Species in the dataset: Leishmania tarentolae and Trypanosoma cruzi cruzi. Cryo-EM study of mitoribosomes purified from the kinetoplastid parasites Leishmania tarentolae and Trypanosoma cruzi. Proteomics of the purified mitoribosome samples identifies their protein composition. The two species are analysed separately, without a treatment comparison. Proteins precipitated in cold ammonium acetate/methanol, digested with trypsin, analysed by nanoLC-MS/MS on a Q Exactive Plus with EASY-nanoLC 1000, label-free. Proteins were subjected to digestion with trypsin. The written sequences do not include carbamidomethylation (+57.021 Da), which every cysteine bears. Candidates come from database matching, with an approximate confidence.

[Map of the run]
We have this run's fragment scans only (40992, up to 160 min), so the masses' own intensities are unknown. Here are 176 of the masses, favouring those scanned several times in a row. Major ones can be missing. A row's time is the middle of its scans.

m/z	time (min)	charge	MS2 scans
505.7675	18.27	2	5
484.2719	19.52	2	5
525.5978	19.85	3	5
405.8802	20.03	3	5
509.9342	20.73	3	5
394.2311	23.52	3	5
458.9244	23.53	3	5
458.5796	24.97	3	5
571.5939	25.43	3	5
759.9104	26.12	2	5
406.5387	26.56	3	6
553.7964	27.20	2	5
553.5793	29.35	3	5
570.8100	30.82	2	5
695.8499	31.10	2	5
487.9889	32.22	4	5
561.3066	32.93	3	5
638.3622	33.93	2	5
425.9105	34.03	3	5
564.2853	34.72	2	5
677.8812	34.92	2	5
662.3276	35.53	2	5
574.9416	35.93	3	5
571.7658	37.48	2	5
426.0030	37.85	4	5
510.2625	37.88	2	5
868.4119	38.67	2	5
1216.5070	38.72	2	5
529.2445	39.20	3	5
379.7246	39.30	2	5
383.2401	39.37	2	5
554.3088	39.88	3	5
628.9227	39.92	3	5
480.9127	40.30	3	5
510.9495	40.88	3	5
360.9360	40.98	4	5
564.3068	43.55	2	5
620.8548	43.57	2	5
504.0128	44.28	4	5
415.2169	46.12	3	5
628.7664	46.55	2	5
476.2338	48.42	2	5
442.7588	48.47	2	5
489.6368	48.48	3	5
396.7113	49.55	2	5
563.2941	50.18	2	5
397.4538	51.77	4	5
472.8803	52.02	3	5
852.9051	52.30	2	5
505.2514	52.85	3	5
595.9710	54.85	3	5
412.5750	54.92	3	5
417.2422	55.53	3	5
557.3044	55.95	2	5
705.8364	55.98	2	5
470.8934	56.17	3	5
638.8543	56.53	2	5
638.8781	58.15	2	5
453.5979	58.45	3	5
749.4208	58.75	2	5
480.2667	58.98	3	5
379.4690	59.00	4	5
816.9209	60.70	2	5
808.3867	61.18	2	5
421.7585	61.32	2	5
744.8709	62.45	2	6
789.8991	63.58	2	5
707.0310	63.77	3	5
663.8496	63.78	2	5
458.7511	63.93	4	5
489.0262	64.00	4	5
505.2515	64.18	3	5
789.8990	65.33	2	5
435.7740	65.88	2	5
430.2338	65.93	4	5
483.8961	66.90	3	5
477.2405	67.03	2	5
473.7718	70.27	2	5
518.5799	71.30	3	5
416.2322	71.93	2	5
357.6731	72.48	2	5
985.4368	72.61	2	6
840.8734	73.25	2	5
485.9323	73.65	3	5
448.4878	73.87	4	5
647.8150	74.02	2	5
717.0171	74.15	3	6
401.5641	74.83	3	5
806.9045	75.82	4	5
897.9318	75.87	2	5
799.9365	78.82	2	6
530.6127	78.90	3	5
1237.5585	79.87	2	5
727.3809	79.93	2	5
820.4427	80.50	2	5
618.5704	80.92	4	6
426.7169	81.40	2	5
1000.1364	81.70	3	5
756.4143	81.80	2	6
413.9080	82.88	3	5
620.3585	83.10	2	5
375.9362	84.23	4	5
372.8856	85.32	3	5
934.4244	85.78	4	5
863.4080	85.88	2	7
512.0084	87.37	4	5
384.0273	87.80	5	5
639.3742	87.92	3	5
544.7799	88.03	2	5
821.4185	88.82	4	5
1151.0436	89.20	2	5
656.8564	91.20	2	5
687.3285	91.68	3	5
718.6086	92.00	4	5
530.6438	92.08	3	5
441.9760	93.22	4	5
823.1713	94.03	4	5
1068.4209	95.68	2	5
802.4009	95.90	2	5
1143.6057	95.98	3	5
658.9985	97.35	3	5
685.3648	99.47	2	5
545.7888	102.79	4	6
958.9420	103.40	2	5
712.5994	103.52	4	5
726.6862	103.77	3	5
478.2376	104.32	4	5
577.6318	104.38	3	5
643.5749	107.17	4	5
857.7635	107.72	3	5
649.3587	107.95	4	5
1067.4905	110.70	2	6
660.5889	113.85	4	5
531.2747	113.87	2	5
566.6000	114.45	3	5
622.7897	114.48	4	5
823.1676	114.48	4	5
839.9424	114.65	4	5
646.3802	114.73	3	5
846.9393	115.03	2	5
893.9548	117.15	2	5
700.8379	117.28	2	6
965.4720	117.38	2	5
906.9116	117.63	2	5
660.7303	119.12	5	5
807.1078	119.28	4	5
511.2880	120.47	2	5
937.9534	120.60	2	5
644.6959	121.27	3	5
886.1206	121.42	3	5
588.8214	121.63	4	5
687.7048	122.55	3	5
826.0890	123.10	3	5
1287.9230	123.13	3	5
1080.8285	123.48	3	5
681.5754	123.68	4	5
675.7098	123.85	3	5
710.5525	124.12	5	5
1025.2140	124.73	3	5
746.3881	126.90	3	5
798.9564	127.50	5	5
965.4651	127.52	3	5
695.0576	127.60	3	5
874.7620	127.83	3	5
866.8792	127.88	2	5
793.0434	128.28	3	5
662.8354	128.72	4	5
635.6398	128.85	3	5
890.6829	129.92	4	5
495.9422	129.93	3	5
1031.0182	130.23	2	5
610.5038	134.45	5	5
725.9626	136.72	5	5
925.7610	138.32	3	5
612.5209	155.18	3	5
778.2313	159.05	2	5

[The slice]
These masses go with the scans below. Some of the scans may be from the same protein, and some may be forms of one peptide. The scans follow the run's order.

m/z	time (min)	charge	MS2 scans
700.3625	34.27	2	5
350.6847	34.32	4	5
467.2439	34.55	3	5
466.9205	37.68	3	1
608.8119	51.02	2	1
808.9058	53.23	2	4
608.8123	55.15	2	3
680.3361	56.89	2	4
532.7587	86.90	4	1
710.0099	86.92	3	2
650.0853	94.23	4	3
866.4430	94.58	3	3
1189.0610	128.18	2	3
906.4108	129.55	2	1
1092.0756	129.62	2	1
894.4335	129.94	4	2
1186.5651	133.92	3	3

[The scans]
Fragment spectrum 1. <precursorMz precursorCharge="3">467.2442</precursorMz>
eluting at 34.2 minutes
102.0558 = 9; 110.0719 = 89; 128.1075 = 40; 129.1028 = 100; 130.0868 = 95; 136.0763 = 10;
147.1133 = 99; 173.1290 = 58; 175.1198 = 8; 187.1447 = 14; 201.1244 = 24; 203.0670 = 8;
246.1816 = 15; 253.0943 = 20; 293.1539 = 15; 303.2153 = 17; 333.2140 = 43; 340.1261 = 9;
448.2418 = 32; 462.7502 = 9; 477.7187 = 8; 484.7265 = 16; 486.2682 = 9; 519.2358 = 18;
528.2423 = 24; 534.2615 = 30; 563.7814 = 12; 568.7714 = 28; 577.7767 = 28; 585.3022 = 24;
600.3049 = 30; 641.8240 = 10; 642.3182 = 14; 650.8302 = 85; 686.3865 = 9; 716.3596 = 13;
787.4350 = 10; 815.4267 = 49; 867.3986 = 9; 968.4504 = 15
Rank 1: VTIRDTEHDSVK - 0.99
Marked peaks: 147.1133 (y1), 246.1816 (y2), 333.2140 (y3), 448.2418 (y4), 585.3022 (y5), 293.1539 (y5^2), 600.3049 (y10^2), 650.8302 (y11^2), 201.1244 (b2), 686.3865 (b6), 815.4267 (b7), 534.2615 (b9^2), 577.7767 (b10^2), 129.1028 (y1-18), 130.0868 (y1-17), 641.8240 (y11-18^2), 642.3182 (y11-17^2), 568.7714 (b10-18^2), 173.1290 (a2), 787.4350 (a7), 203.0670 (int. DS), 253.0943 (int. HD), 340.1261 (int. HDS), 486.2682 (int. TIRD), 102.0558 (imm. E), 110.0719 (imm. H)

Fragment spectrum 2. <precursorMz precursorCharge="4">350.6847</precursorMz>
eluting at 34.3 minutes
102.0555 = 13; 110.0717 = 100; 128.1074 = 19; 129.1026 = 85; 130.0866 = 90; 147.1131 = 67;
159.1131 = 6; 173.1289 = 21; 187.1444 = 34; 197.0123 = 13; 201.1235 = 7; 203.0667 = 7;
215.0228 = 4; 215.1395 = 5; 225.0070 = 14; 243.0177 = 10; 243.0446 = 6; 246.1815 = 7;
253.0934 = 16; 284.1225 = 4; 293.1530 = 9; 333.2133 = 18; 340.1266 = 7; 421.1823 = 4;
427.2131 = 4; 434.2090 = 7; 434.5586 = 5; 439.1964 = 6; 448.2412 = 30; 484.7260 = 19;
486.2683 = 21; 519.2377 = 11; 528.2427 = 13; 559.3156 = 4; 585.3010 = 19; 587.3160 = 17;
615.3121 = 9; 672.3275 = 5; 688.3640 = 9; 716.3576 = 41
Same neutral mass as scan 1, in a different charge state and at about the same time. The peaks in common include scan 1's b2, y1, y2, y3, y4, y5 and y5^2.
Rank 1: VTIRDTEHDSVK - 0.99
Marked peaks: 147.1131 (y1), 246.1815 (y2), 333.2133 (y3), 448.2412 (y4), 585.3010 (y5), 293.1530 (y5^2), 201.1235 (b2), 129.1026 (y1-18), 130.0866 (y1-17), 173.1289 (a2), 187.1444 (int. TI-28), 203.0667 (int. DS), 215.1395 (int. TI), 253.0934 (int. HD), 340.1266 (int. HDS), 439.1964 (int. HDSV), 486.2683 (int. TIRD), 102.0555 (imm. E), 110.0717 (imm. H)

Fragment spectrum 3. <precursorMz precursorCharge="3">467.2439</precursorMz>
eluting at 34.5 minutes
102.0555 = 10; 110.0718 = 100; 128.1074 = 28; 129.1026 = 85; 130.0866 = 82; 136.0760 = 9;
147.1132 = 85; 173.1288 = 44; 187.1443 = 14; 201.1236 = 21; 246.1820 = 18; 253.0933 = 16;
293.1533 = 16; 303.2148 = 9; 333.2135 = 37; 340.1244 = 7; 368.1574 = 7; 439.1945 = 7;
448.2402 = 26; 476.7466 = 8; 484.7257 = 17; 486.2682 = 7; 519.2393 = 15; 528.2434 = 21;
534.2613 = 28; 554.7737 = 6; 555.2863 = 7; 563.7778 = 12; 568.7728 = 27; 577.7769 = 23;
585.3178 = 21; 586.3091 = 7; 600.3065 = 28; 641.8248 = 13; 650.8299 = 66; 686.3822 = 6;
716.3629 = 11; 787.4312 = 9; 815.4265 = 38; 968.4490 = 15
The same neutral mass as scan 2, at another charge and at about the same time. Recurring here: that scan's b2, y1, y2, y3, y4 and y5^2.
Rank 1: VTIRDTEHDSVK - 0.99
Marked peaks: 147.1132 (y1), 246.1820 (y2), 333.2135 (y3), 448.2402 (y4), 293.1533 (y5^2), 600.3065 (y10^2), 650.8299 (y11^2), 201.1236 (b2), 686.3822 (b6), 815.4265 (b7), 476.7466 (b8^2), 534.2613 (b9^2), 577.7769 (b10^2), 129.1026 (y1-18), 130.0866 (y1-17), 641.8248 (y11-18^2), 568.7728 (b10-18^2), 173.1288 (a2), 787.4312 (a7), 253.0933 (int. HD), 340.1244 (int. HDS), 368.1574 (int. TEH), 439.1945 (int. HDSV), 486.2682 (int. TIRD), 102.0555 (imm. E), 110.0718 (imm. H)

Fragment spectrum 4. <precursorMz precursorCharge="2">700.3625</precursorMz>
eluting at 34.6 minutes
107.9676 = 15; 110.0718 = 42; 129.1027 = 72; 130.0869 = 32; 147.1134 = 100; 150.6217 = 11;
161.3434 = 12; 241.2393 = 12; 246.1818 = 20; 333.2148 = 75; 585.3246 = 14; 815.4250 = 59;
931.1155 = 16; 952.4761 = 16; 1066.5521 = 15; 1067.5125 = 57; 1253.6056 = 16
Same neutral mass as scan 1, in a different charge state and at about the same time. The peaks in common include that scan's b7, y1, y2 and y3.
Rank 1: VTIRDTEHDSVK - 0.99
Marked peaks: 147.1134 (y1), 246.1818 (y2), 333.2148 (y3), 585.3246 (b5), 815.4250 (b7), 952.4761 (b8), 1067.5125 (b9), 1253.6056 (b11), 129.1027 (y1-18), 130.0869 (y1-17), 110.0718 (imm. H)

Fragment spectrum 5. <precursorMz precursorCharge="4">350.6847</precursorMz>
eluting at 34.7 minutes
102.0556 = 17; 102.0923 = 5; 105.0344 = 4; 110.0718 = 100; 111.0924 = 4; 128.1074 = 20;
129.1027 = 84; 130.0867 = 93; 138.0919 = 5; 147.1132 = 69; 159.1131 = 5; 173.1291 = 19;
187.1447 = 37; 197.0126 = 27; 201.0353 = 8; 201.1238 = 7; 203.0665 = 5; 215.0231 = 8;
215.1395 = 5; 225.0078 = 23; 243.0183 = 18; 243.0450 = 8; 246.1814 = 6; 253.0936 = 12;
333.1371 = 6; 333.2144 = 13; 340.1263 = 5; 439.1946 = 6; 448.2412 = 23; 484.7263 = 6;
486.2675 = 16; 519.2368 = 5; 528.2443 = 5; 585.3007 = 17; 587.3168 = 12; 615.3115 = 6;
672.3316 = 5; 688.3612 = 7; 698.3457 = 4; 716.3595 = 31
The same precursor as scan 2 and at about the same time. Recurring here: scan 2's b2, y1, y2, y3, y4 and y5.
Rank 1: VTIRDTEHDSVK - 0.99
Marked peaks: 147.1132 (y1), 246.1814 (y2), 333.2144 (y3), 448.2412 (y4), 585.3007 (y5), 201.1238 (b2), 129.1027 (y1-18), 130.0867 (y1-17), 173.1291 (a2), 187.1447 (int. TI-28), 203.0665 (int. DS), 215.1395 (int. TI), 253.0936 (int. HD), 340.1263 (int. HDS), 439.1946 (int. HDSV), 486.2675 (int. TIRD), 102.0556 (imm. E), 110.0718 (imm. H)

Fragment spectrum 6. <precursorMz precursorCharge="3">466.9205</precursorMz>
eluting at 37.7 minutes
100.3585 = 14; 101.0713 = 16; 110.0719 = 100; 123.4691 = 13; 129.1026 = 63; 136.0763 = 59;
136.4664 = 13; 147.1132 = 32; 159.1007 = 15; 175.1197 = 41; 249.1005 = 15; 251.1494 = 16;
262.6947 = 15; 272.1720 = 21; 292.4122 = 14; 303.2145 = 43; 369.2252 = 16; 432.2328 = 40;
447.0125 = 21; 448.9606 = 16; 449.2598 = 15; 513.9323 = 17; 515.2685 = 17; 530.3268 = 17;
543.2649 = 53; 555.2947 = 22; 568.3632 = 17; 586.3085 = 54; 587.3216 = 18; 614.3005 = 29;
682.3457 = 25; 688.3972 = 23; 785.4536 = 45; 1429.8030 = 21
Rank 1: RGSGGQAPSAAAAGLK - 0.90
Marked peaks: 147.1132 (y1), 530.3268 (y6), 688.3972 (y8), 785.4536 (y9), 543.2649 (b6), 614.3005 (b7), 129.1026 (y1-18), 515.2685 (a6), 586.3085 (a7), 101.0713 (imm. Q)

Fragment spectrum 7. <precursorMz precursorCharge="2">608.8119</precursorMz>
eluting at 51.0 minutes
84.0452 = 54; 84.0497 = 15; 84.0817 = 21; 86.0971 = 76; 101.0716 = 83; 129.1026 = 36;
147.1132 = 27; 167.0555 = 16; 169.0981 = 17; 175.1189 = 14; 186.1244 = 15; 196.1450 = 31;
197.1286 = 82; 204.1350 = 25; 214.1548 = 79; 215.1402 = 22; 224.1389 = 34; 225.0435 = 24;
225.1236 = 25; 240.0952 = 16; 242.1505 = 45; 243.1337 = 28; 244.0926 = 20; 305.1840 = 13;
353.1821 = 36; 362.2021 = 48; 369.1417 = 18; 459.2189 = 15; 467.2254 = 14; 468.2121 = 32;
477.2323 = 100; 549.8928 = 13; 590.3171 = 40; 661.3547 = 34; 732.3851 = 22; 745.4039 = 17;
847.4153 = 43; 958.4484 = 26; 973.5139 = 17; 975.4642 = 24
Rank 1: QLQDAALDGTGK - 0.99
Marked peaks: 147.1132 (y1), 204.1350 (y2), 305.1840 (y3), 362.2021 (y4), 477.2323 (y5), 590.3171 (y6), 661.3547 (y7), 732.3851 (y8), 847.4153 (y9), 975.4642 (y10), 242.1505 (b2), 129.1026 (y1-18), 186.1244 (y2-18), 459.2189 (y5-18), 958.4484 (y10-17), 224.1389 (b2-18), 225.1236 (b2-17), 353.1821 (b3-17), 467.2254 (b4-18), 468.2121 (b4-17), 101.0716 (a1), 214.1548 (a2), 244.0926 (int. QD), 84.0452 (imm. Q-17), 84.0817 (imm. K-17), 86.0971 (imm. L/I)

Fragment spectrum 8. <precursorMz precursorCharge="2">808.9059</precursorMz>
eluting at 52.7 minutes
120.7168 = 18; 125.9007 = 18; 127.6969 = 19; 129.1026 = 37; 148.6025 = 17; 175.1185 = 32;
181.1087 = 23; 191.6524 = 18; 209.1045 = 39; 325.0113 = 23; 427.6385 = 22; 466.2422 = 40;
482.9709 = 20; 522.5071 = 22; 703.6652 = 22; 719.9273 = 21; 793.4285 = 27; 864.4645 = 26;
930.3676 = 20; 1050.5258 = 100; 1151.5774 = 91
Rank 1: EKAHTGEAFAATVER - 0.90
Marked peaks: 175.1185 (y1), 793.4285 (y7), 864.4645 (y8), 1050.5258 (y10), 1151.5774 (y11), 466.2422 (b4), 181.1087 (int. AH-28), 209.1045 (int. AH)

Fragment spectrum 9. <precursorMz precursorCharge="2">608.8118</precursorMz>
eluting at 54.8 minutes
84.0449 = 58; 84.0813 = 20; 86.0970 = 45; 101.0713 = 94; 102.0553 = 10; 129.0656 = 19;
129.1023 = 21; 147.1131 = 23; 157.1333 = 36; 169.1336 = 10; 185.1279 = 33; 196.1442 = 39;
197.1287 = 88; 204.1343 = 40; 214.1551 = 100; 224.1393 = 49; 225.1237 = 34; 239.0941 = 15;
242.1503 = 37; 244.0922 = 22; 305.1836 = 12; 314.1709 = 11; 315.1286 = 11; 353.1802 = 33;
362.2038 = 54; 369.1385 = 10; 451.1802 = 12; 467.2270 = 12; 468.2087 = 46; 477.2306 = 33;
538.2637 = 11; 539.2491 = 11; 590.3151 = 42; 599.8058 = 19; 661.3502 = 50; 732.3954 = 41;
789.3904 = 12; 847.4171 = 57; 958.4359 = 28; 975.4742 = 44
The same precursor as scan 7, but 4 min later. Recurring here: that scan's y3, y4, y5, y6, y7, y8, y9 and y10.
Rank 1: QLQDAALDGTGK - 0.99
Marked peaks: 147.1131 (y1), 204.1343 (y2), 305.1836 (y3), 362.2038 (y4), 477.2306 (y5), 590.3151 (y6), 661.3502 (y7), 732.3954 (y8), 847.4171 (y9), 975.4742 (y10), 242.1503 (b2), 129.1023 (y1-18), 224.1393 (b2-18), 225.1237 (b2-17), 353.1802 (b3-17), 467.2270 (b4-18), 468.2087 (b4-17), 538.2637 (b5-18), 539.2491 (b5-17), 101.0713 (a1), 214.1551 (a2), 599.8058 (prec-18^2), 157.1333 (int. AL-28), 185.1279 (int. AL), 244.0922 (int. QD), 315.1286 (int. QDA), 84.0449 (imm. Q-17), 84.0813 (imm. K-17), 86.0970 (imm. L/I)

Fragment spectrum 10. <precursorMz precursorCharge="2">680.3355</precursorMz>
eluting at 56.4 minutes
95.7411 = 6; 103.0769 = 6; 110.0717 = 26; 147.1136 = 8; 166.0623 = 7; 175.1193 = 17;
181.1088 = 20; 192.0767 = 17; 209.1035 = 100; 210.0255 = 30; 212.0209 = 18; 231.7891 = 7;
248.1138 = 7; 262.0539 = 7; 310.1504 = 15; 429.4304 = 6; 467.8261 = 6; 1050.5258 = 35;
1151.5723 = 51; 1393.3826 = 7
Compared with scan 8, the neutral mass is about 257.14 Da lighter. Recurring here: that scan's y1, y10 and y11. Moved by the same mass: that scan's b4 to 209.1035 (b2 here).
Rank 1: AHTGEAFAATVER - 0.90
Marked peaks: 175.1193 (y1), 1050.5258 (y10), 1151.5723 (y11), 209.1035 (b2), 310.1504 (b3), 181.1088 (a2), 110.0717 (imm. H)

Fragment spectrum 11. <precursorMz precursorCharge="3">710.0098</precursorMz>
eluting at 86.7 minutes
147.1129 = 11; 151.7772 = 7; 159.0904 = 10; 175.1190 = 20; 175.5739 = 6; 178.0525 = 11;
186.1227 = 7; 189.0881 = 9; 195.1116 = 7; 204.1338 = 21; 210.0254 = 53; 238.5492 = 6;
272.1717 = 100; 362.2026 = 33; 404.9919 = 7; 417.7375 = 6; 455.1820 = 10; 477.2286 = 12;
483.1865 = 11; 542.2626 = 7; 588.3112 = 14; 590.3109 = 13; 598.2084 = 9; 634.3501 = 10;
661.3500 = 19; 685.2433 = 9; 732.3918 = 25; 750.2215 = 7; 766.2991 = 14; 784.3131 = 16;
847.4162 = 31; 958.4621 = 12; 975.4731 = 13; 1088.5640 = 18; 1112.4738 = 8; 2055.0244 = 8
Relative to scan 7, this peptide measures about 911.40 Da heavier. Recurring here: that scan's y2, y4, y5, y6, y7, y8, y9 and y10.
Rank 1: DTEHDSVKQLQDAALDGTGK - 0.99
Marked peaks: 147.1129 (y1), 204.1338 (y2), 362.2026 (y4), 477.2286 (y5), 590.3109 (y6), 661.3500 (y7), 732.3918 (y8), 847.4162 (y9), 975.4731 (y10), 1088.5640 (y11), 483.1865 (b4), 598.2084 (b5), 685.2433 (b6), 784.3131 (b7), 186.1227 (y2-18), 958.4621 (y10-17), 766.2991 (b7-18), 189.0881 (a2)

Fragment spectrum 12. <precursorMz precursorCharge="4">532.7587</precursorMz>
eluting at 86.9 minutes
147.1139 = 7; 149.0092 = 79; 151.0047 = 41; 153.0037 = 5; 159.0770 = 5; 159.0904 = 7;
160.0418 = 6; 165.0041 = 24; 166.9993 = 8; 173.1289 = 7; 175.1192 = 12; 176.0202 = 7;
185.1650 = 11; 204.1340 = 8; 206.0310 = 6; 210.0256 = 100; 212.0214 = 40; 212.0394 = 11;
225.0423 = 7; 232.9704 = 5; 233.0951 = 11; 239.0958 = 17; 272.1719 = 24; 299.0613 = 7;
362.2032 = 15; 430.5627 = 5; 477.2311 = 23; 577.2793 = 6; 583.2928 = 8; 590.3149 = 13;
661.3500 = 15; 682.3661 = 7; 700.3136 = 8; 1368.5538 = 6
The same neutral mass as scan 11, at another charge and at about the same time. Shared peaks include scan 11's y1, y2, y4, y5, y6 and y7.
Rank 1: DTEHDSVKQLQDAALDGTGK - 0.90
Marked peaks: 147.1139 (y1), 204.1340 (y2), 362.2032 (y4), 477.2311 (y5), 590.3149 (y6), 661.3500 (y7), 577.2793 (b10^2)

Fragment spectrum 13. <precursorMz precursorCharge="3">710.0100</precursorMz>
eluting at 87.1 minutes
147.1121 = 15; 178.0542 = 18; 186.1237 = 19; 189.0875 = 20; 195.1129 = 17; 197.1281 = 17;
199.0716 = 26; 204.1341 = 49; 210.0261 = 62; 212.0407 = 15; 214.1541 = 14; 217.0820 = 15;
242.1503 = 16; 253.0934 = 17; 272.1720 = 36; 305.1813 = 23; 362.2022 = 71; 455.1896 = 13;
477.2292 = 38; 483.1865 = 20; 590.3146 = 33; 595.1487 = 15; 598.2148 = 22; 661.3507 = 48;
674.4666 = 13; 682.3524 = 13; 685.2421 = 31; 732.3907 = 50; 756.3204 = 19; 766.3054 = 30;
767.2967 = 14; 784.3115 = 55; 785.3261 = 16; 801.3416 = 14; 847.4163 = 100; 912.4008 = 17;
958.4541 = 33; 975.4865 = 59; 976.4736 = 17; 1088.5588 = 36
The same precursor as scan 11 and at about the same time. Shared peaks include scan 11's y4, y5, y6, y7, y8, y9, y10 and y11.
Rank 1: DTEHDSVKQLQDAALDGTGK - 0.99
Marked peaks: 147.1121 (y1), 204.1341 (y2), 305.1813 (y3), 362.2022 (y4), 477.2292 (y5), 590.3146 (y6), 661.3507 (y7), 732.3907 (y8), 847.4163 (y9), 975.4865 (y10), 1088.5588 (y11), 217.0820 (b2), 483.1865 (b4), 598.2148 (b5), 685.2421 (b6), 784.3115 (b7), 912.4008 (b8), 186.1237 (y2-18), 958.4541 (y10-17), 199.0716 (b2-18), 766.3054 (b7-18), 189.0875 (a2), 455.1896 (a4), 756.3204 (a7), 214.1541 (int. QL-28), 242.1503 (int. QL), 253.0934 (int. HD)

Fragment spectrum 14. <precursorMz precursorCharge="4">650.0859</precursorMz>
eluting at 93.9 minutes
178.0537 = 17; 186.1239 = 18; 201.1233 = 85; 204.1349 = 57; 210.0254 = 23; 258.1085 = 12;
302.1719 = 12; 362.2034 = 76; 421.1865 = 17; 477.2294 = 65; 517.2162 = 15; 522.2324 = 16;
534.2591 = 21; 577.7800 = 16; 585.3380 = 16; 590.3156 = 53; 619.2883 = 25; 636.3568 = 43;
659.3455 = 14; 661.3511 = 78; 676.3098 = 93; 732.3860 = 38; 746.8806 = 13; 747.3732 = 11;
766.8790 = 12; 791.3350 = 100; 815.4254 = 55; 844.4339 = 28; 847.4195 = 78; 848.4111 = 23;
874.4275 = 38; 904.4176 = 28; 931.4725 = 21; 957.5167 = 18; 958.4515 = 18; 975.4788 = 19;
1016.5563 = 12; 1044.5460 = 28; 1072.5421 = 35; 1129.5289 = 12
Compared with scan 13, the neutral mass is about 469.31 Da heavier. Recurring here: scan 13's y2, y4, y5, y6, y7, y8, y9 and y10.
Rank 1: VTIRDTEHDSVKQLQDAALDGTGK - 0.99
Marked peaks: 204.1349 (y2), 362.2034 (y4), 477.2294 (y5), 590.3156 (y6), 661.3511 (y7), 732.3860 (y8), 847.4195 (y9), 975.4788 (y10), 201.1233 (b2), 585.3380 (b5), 815.4254 (b7), 534.2591 (b9^2), 577.7800 (b10^2), 186.1239 (y2-18), 958.4515 (y10-17), 746.8806 (b13-17^2), 258.1085 (int. DAA)

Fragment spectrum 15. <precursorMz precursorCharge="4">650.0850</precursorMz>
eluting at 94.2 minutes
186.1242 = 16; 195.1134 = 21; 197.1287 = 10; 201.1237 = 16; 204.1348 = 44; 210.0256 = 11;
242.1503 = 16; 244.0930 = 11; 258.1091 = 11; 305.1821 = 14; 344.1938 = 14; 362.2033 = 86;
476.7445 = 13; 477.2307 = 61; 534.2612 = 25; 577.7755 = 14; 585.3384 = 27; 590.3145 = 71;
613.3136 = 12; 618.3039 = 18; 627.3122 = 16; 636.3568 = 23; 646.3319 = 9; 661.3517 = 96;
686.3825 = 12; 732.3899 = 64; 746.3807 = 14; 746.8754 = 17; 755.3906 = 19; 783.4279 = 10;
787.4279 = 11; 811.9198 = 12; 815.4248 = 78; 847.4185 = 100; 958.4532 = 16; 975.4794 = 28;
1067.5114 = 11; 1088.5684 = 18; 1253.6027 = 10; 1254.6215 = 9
The same precursor as scan 14 and at about the same time. Recurring here: scan 14's y2, y4, y5, y6, y7, y8, y9 and y10.
Rank 1: VTIRDTEHDSVKQLQDAALDGTGK - 0.99
Marked peaks: 204.1348 (y2), 305.1821 (y3), 362.2033 (y4), 477.2307 (y5), 590.3145 (y6), 661.3517 (y7), 732.3899 (y8), 847.4185 (y9), 975.4794 (y10), 1088.5684 (y11), 201.1237 (b2), 585.3384 (b5), 686.3825 (b6), 815.4248 (b7), 476.7445 (b8^2), 1067.5114 (b9), 534.2612 (b9^2), 577.7755 (b10^2), 1253.6027 (b11), 627.3122 (b11^2), 755.3906 (b13^2), 811.9198 (b14^2), 646.3319 (b17^3), 186.1242 (y2-18), 344.1938 (y4-18), 958.4532 (y10-17), 618.3039 (b11-18^2), 746.3807 (b13-18^2), 746.8754 (b13-17^2), 787.4279 (a7), 242.1503 (int. QL), 244.0930 (int. QD), 258.1091 (int. DAA)

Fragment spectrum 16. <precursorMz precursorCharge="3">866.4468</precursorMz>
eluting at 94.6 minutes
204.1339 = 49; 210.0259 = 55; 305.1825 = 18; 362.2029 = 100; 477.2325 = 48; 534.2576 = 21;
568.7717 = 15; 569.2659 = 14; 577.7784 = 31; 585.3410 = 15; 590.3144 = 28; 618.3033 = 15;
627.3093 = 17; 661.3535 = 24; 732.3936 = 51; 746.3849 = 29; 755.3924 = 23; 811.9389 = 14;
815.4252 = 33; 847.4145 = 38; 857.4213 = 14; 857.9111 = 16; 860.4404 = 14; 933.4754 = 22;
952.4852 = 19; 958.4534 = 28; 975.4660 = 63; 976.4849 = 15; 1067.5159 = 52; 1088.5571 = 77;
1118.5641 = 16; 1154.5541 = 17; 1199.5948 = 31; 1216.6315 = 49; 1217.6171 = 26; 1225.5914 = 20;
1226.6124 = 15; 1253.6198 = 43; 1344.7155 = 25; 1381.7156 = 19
Same neutral mass as scan 14, at another charge. Shared peaks include scan 14's y2, y4, y5, y6, y7, y8, y9 and y10.
Rank 1: VTIRDTEHDSVKQLQDAALDGTGK - 0.99
Marked peaks: 204.1339 (y2), 305.1825 (y3), 362.2029 (y4), 477.2325 (y5), 590.3144 (y6), 661.3535 (y7), 732.3936 (y8), 847.4145 (y9), 975.4660 (y10), 1088.5571 (y11), 1216.6315 (y12), 1344.7155 (y13), 585.3410 (b5), 815.4252 (b7), 952.4852 (b8), 1067.5159 (b9), 534.2576 (b9^2), 1154.5541 (b10), 577.7784 (b10^2), 1253.6198 (b11), 627.3093 (b11^2), 1381.7156 (b12), 755.3924 (b13^2), 811.9389 (b14^2), 933.4754 (b16^2), 1118.5641 (b20^2), 958.4534 (y10-17), 1199.5948 (y12-17), 568.7717 (b10-18^2), 569.2659 (b10-17^2), 618.3033 (b11-18^2), 746.3849 (b13-18^2), 1217.6171 (b23-17^2), 860.4404 (prec-18^3)

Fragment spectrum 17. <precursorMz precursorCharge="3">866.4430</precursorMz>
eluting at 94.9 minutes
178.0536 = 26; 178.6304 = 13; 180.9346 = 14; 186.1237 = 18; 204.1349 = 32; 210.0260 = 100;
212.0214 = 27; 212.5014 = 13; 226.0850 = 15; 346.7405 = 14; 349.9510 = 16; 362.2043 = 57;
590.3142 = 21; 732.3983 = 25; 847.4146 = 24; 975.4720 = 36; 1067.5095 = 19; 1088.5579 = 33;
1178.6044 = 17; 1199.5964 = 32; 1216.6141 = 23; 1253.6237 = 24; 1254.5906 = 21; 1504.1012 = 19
The same neutral mass as scan 15, in a different charge state. Recurring here: that scan's b9, b11, y2, y4, y6, y9, y10 and y11.
Rank 1: VTIRDTEHDSVKQLQDAALDGTGK - 0.90
Marked peaks: 204.1349 (y2), 362.2043 (y4), 590.3142 (y6), 847.4146 (y9), 975.4720 (y10), 1088.5579 (y11), 1216.6141 (y12), 1067.5095 (b9), 1253.6237 (b11), 186.1237 (y2-18), 1199.5964 (y12-17)

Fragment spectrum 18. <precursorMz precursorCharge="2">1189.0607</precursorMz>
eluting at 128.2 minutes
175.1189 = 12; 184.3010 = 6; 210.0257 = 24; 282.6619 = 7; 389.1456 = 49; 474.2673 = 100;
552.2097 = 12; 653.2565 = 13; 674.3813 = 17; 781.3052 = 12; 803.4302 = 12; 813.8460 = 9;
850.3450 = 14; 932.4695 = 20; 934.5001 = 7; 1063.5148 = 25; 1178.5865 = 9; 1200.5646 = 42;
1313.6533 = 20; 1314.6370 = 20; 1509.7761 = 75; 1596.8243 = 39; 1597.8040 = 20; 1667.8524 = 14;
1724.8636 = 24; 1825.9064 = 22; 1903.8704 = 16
Rank 1: SDWYTGASPVLHMEESIPTTR - 0.99
Marked peaks: 175.1189 (y1), 474.2673 (y4), 674.3813 (y6), 803.4302 (y7), 932.4695 (y8), 1063.5148 (y9), 1200.5646 (y10), 1313.6533 (y11), 1509.7761 (y13), 1596.8243 (y14), 1667.8524 (y15), 1724.8636 (y16), 1825.9064 (y17), 389.1456 (b3), 552.2097 (b4), 653.2565 (b5), 781.3052 (b7), 1314.6370 (b12), 1903.8704 (b17), 850.3450 (b8-18)

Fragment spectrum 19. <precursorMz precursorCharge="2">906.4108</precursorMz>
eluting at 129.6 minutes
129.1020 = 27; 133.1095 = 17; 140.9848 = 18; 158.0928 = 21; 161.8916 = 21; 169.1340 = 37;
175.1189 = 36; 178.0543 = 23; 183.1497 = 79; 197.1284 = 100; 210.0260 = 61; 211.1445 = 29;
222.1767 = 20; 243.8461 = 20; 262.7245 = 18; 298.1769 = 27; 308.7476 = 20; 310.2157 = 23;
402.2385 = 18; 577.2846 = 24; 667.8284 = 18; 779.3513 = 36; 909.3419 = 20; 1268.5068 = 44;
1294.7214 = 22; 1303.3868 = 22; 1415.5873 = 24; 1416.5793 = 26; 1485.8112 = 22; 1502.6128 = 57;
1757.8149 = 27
Rank 1: VPISFDDCVAMICER - 0.99
Marked peaks: 175.1189 (y1), 577.2846 (y4), 779.3513 (y6), 1268.5068 (y10), 1415.5873 (y11), 1502.6128 (y12), 197.1284 (b2), 310.2157 (b3), 158.0928 (y1-17), 169.1340 (a2), 183.1497 (int. PI-28), 211.1445 (int. PI), 298.1769 (int. PIS), 1416.5793 (y11 M+1)

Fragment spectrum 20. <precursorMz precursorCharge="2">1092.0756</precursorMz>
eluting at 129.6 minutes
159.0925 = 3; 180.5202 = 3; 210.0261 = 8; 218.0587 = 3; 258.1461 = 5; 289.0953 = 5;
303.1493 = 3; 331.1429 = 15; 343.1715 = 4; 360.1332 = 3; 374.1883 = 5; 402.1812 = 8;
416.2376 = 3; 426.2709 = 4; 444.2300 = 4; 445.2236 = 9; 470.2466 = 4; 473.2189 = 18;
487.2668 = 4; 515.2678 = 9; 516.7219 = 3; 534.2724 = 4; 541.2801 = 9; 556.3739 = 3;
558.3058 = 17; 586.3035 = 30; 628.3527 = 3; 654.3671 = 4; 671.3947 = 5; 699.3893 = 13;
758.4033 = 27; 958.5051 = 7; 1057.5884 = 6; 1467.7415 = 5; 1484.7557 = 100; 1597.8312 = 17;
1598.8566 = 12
Rank 1: LAACGIIPTNDVSLPQGMVAR - 0.90
Marked peaks: 758.4033 (y7), 958.5051 (y9), 1057.5884 (y10), 1484.7557 (y14), 1597.8312 (y15), 473.2189 (b5), 586.3035 (b6), 699.3893 (b7), 1467.7415 (y14-17), 445.2236 (a5), 558.3058 (a6), 671.3947 (a7), 218.0587 (int. CG), 289.0953 (int. ACG), 331.1429 (int. CGI), 360.1332 (int. AACG), 402.1812 (int. ACGI), 444.2300 (int. CGII)

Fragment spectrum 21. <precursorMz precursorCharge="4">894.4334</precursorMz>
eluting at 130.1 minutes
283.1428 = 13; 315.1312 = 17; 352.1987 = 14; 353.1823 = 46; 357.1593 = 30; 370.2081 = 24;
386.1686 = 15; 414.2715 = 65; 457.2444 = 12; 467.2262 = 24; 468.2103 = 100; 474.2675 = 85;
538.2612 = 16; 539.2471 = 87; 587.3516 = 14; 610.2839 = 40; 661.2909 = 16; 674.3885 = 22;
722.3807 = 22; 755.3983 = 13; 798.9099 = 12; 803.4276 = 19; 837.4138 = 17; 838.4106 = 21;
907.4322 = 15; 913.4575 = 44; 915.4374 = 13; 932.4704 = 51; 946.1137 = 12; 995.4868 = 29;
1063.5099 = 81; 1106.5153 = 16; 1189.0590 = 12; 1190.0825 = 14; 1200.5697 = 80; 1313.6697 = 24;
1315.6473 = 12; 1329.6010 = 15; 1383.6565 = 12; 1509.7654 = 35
Against scan 18, the neutral mass is about 1197.60 Da heavier. The peaks in common include that scan's y4, y6, y7, y8, y9, y10, y11 and y13.
Rank 1: QLQDAALDGTGKSDWYTGASPVLHMEESIPTTR - 0.90
Marked peaks: 474.2675 (y4), 587.3516 (y5), 674.3885 (y6), 803.4276 (y7), 932.4704 (y8), 1063.5099 (y9), 1200.5697 (y10), 1313.6697 (y11), 1509.7654 (y13), 755.3983 (y13^2), 798.9099 (y14^2), 913.4575 (y17^2), 1189.0590 (y21^2), 907.4322 (y25^3), 370.2081 (b3), 457.2444 (y4-17), 915.4374 (y8-17), 352.1987 (b3-18), 353.1823 (b3-17), 467.2262 (b4-18), 468.2103 (b4-17), 538.2612 (b5-18), 539.2471 (b5-17), 610.2839 (b6-17), 722.3807 (b7-18), 837.4138 (b8-18), 995.4868 (b10-18), 1383.6565 (b14-17), 315.1312 (int. QDA), 386.1686 (int. QDAA)

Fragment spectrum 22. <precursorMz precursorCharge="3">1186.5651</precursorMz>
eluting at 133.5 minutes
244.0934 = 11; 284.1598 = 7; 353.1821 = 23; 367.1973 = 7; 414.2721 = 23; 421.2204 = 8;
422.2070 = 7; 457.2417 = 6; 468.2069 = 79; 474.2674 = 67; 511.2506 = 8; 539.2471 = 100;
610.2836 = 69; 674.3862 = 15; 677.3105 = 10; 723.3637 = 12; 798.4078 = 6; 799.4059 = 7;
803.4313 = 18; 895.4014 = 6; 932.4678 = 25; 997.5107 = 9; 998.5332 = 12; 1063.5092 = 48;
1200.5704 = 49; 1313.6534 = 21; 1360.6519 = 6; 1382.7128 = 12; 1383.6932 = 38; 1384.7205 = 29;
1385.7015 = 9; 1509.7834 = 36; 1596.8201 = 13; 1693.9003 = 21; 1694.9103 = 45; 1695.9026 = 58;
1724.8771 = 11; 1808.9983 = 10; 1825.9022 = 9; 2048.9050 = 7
Against scan 21, this peptide measures about 17.03 Da lighter. Recurring here: that scan's y4, y6, y7, y8, y9, y10, y11 and y13. Shifted by that mass: scan 21's b3 to 353.1821.
Rank 1: [Gln->pyro-Glu]-QLQDAALDGTGKSDWYTGASPVLHMEESIPTTR - 0.99
Marked peaks: 474.2674 (y4), 674.3862 (y6), 803.4313 (y7), 932.4678 (y8), 1063.5092 (y9), 1200.5704 (y10), 1313.6534 (y11), 1509.7834 (y13), 1596.8201 (y14), 1724.8771 (y16), 1825.9022 (y17), 1360.6519 (y25^2), 353.1821 (b3), 468.2069 (b4), 539.2471 (b5), 610.2836 (b6), 723.3637 (b7), 895.4014 (b9), 2048.9050 (b20), 457.2417 (y4-17), 511.2506 (a5), 244.0934 (int. QD), 284.1598 (int. SPV)
Likely also present: AFQGCLPTIGQTVSLTEVTYGK/2 at m/z 1185.60, with 367.1973 (y3), 677.3105 (b6), 1382.7128 (y13), 1693.9003 (y16)

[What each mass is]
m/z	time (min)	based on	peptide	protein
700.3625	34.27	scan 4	VTIRDTEHDSVK	Uncharacterized protein (A0A640KBX9)
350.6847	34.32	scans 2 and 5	VTIRDTEHDSVK	Uncharacterized protein (A0A640KBX9)
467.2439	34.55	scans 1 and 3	VTIRDTEHDSVK	Uncharacterized protein (A0A640KBX9)
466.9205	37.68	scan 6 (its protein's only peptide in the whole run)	RGSGGQAPSAAAAGLK	Uncharacterized protein (A0A640KIU1) (rests on one peptide)
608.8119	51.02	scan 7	QLQDAALDGTGK	Uncharacterized protein (A0A640KBX9)
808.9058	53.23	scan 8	EKAHTGEAFAATVER	Uncharacterized protein (A0A640KBX9)
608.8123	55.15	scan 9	QLQDAALDGTGK	Uncharacterized protein (A0A640KBX9)
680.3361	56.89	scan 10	AHTGEAFAATVER	Uncharacterized protein (A0A640KBX9)
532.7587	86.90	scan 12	DTEHDSVKQLQDAALDGTGK	Uncharacterized protein (A0A640KBX9)
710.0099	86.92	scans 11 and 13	DTEHDSVKQLQDAALDGTGK	Uncharacterized protein (A0A640KBX9)
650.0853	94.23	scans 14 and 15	VTIRDTEHDSVKQLQDAALDGTGK	Uncharacterized protein (A0A640KBX9)
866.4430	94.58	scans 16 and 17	VTIRDTEHDSVKQLQDAALDGTGK	Uncharacterized protein (A0A640KBX9)
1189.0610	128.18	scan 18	SDWYTGASPVLHMEESIPTTR	Uncharacterized protein (A0A640KBX9)
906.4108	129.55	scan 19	VPISFDDCVAMICER	G domain-containing protein (A0A640KTU8)
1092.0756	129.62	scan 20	LAACGIIPTNDVSLPQGMVAR	G domain-containing protein (A0A640KTU8)
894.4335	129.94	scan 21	QLQDAALDGTGKSDWYTGASPVLHMEESIPTTR	Uncharacterized protein (A0A640KBX9)
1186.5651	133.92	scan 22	[Gln->pyro-Glu]-QLQDAALDGTGKSDWYTGASPVLHMEESIPTTR	Uncharacterized protein (A0A640KBX9)

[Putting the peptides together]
- Scans 1, 2, 3, 4, 5, 7, 8, 9, 10, 11, 12, 13, 14, 15, 16, 17, 18, 21 and 22: 8 peptides of Uncharacterized protein (LtaPh_1500700, A0A640KBX9). These scans cover residues 209-223 and 268-312 of its 320 residues.
- Scans 19 and 20: 2 peptides of G domain-containing protein (LtaPh_3551800, A0A640KTU8). These scans cover residues 248-268 and 292-306 of its 464 residues.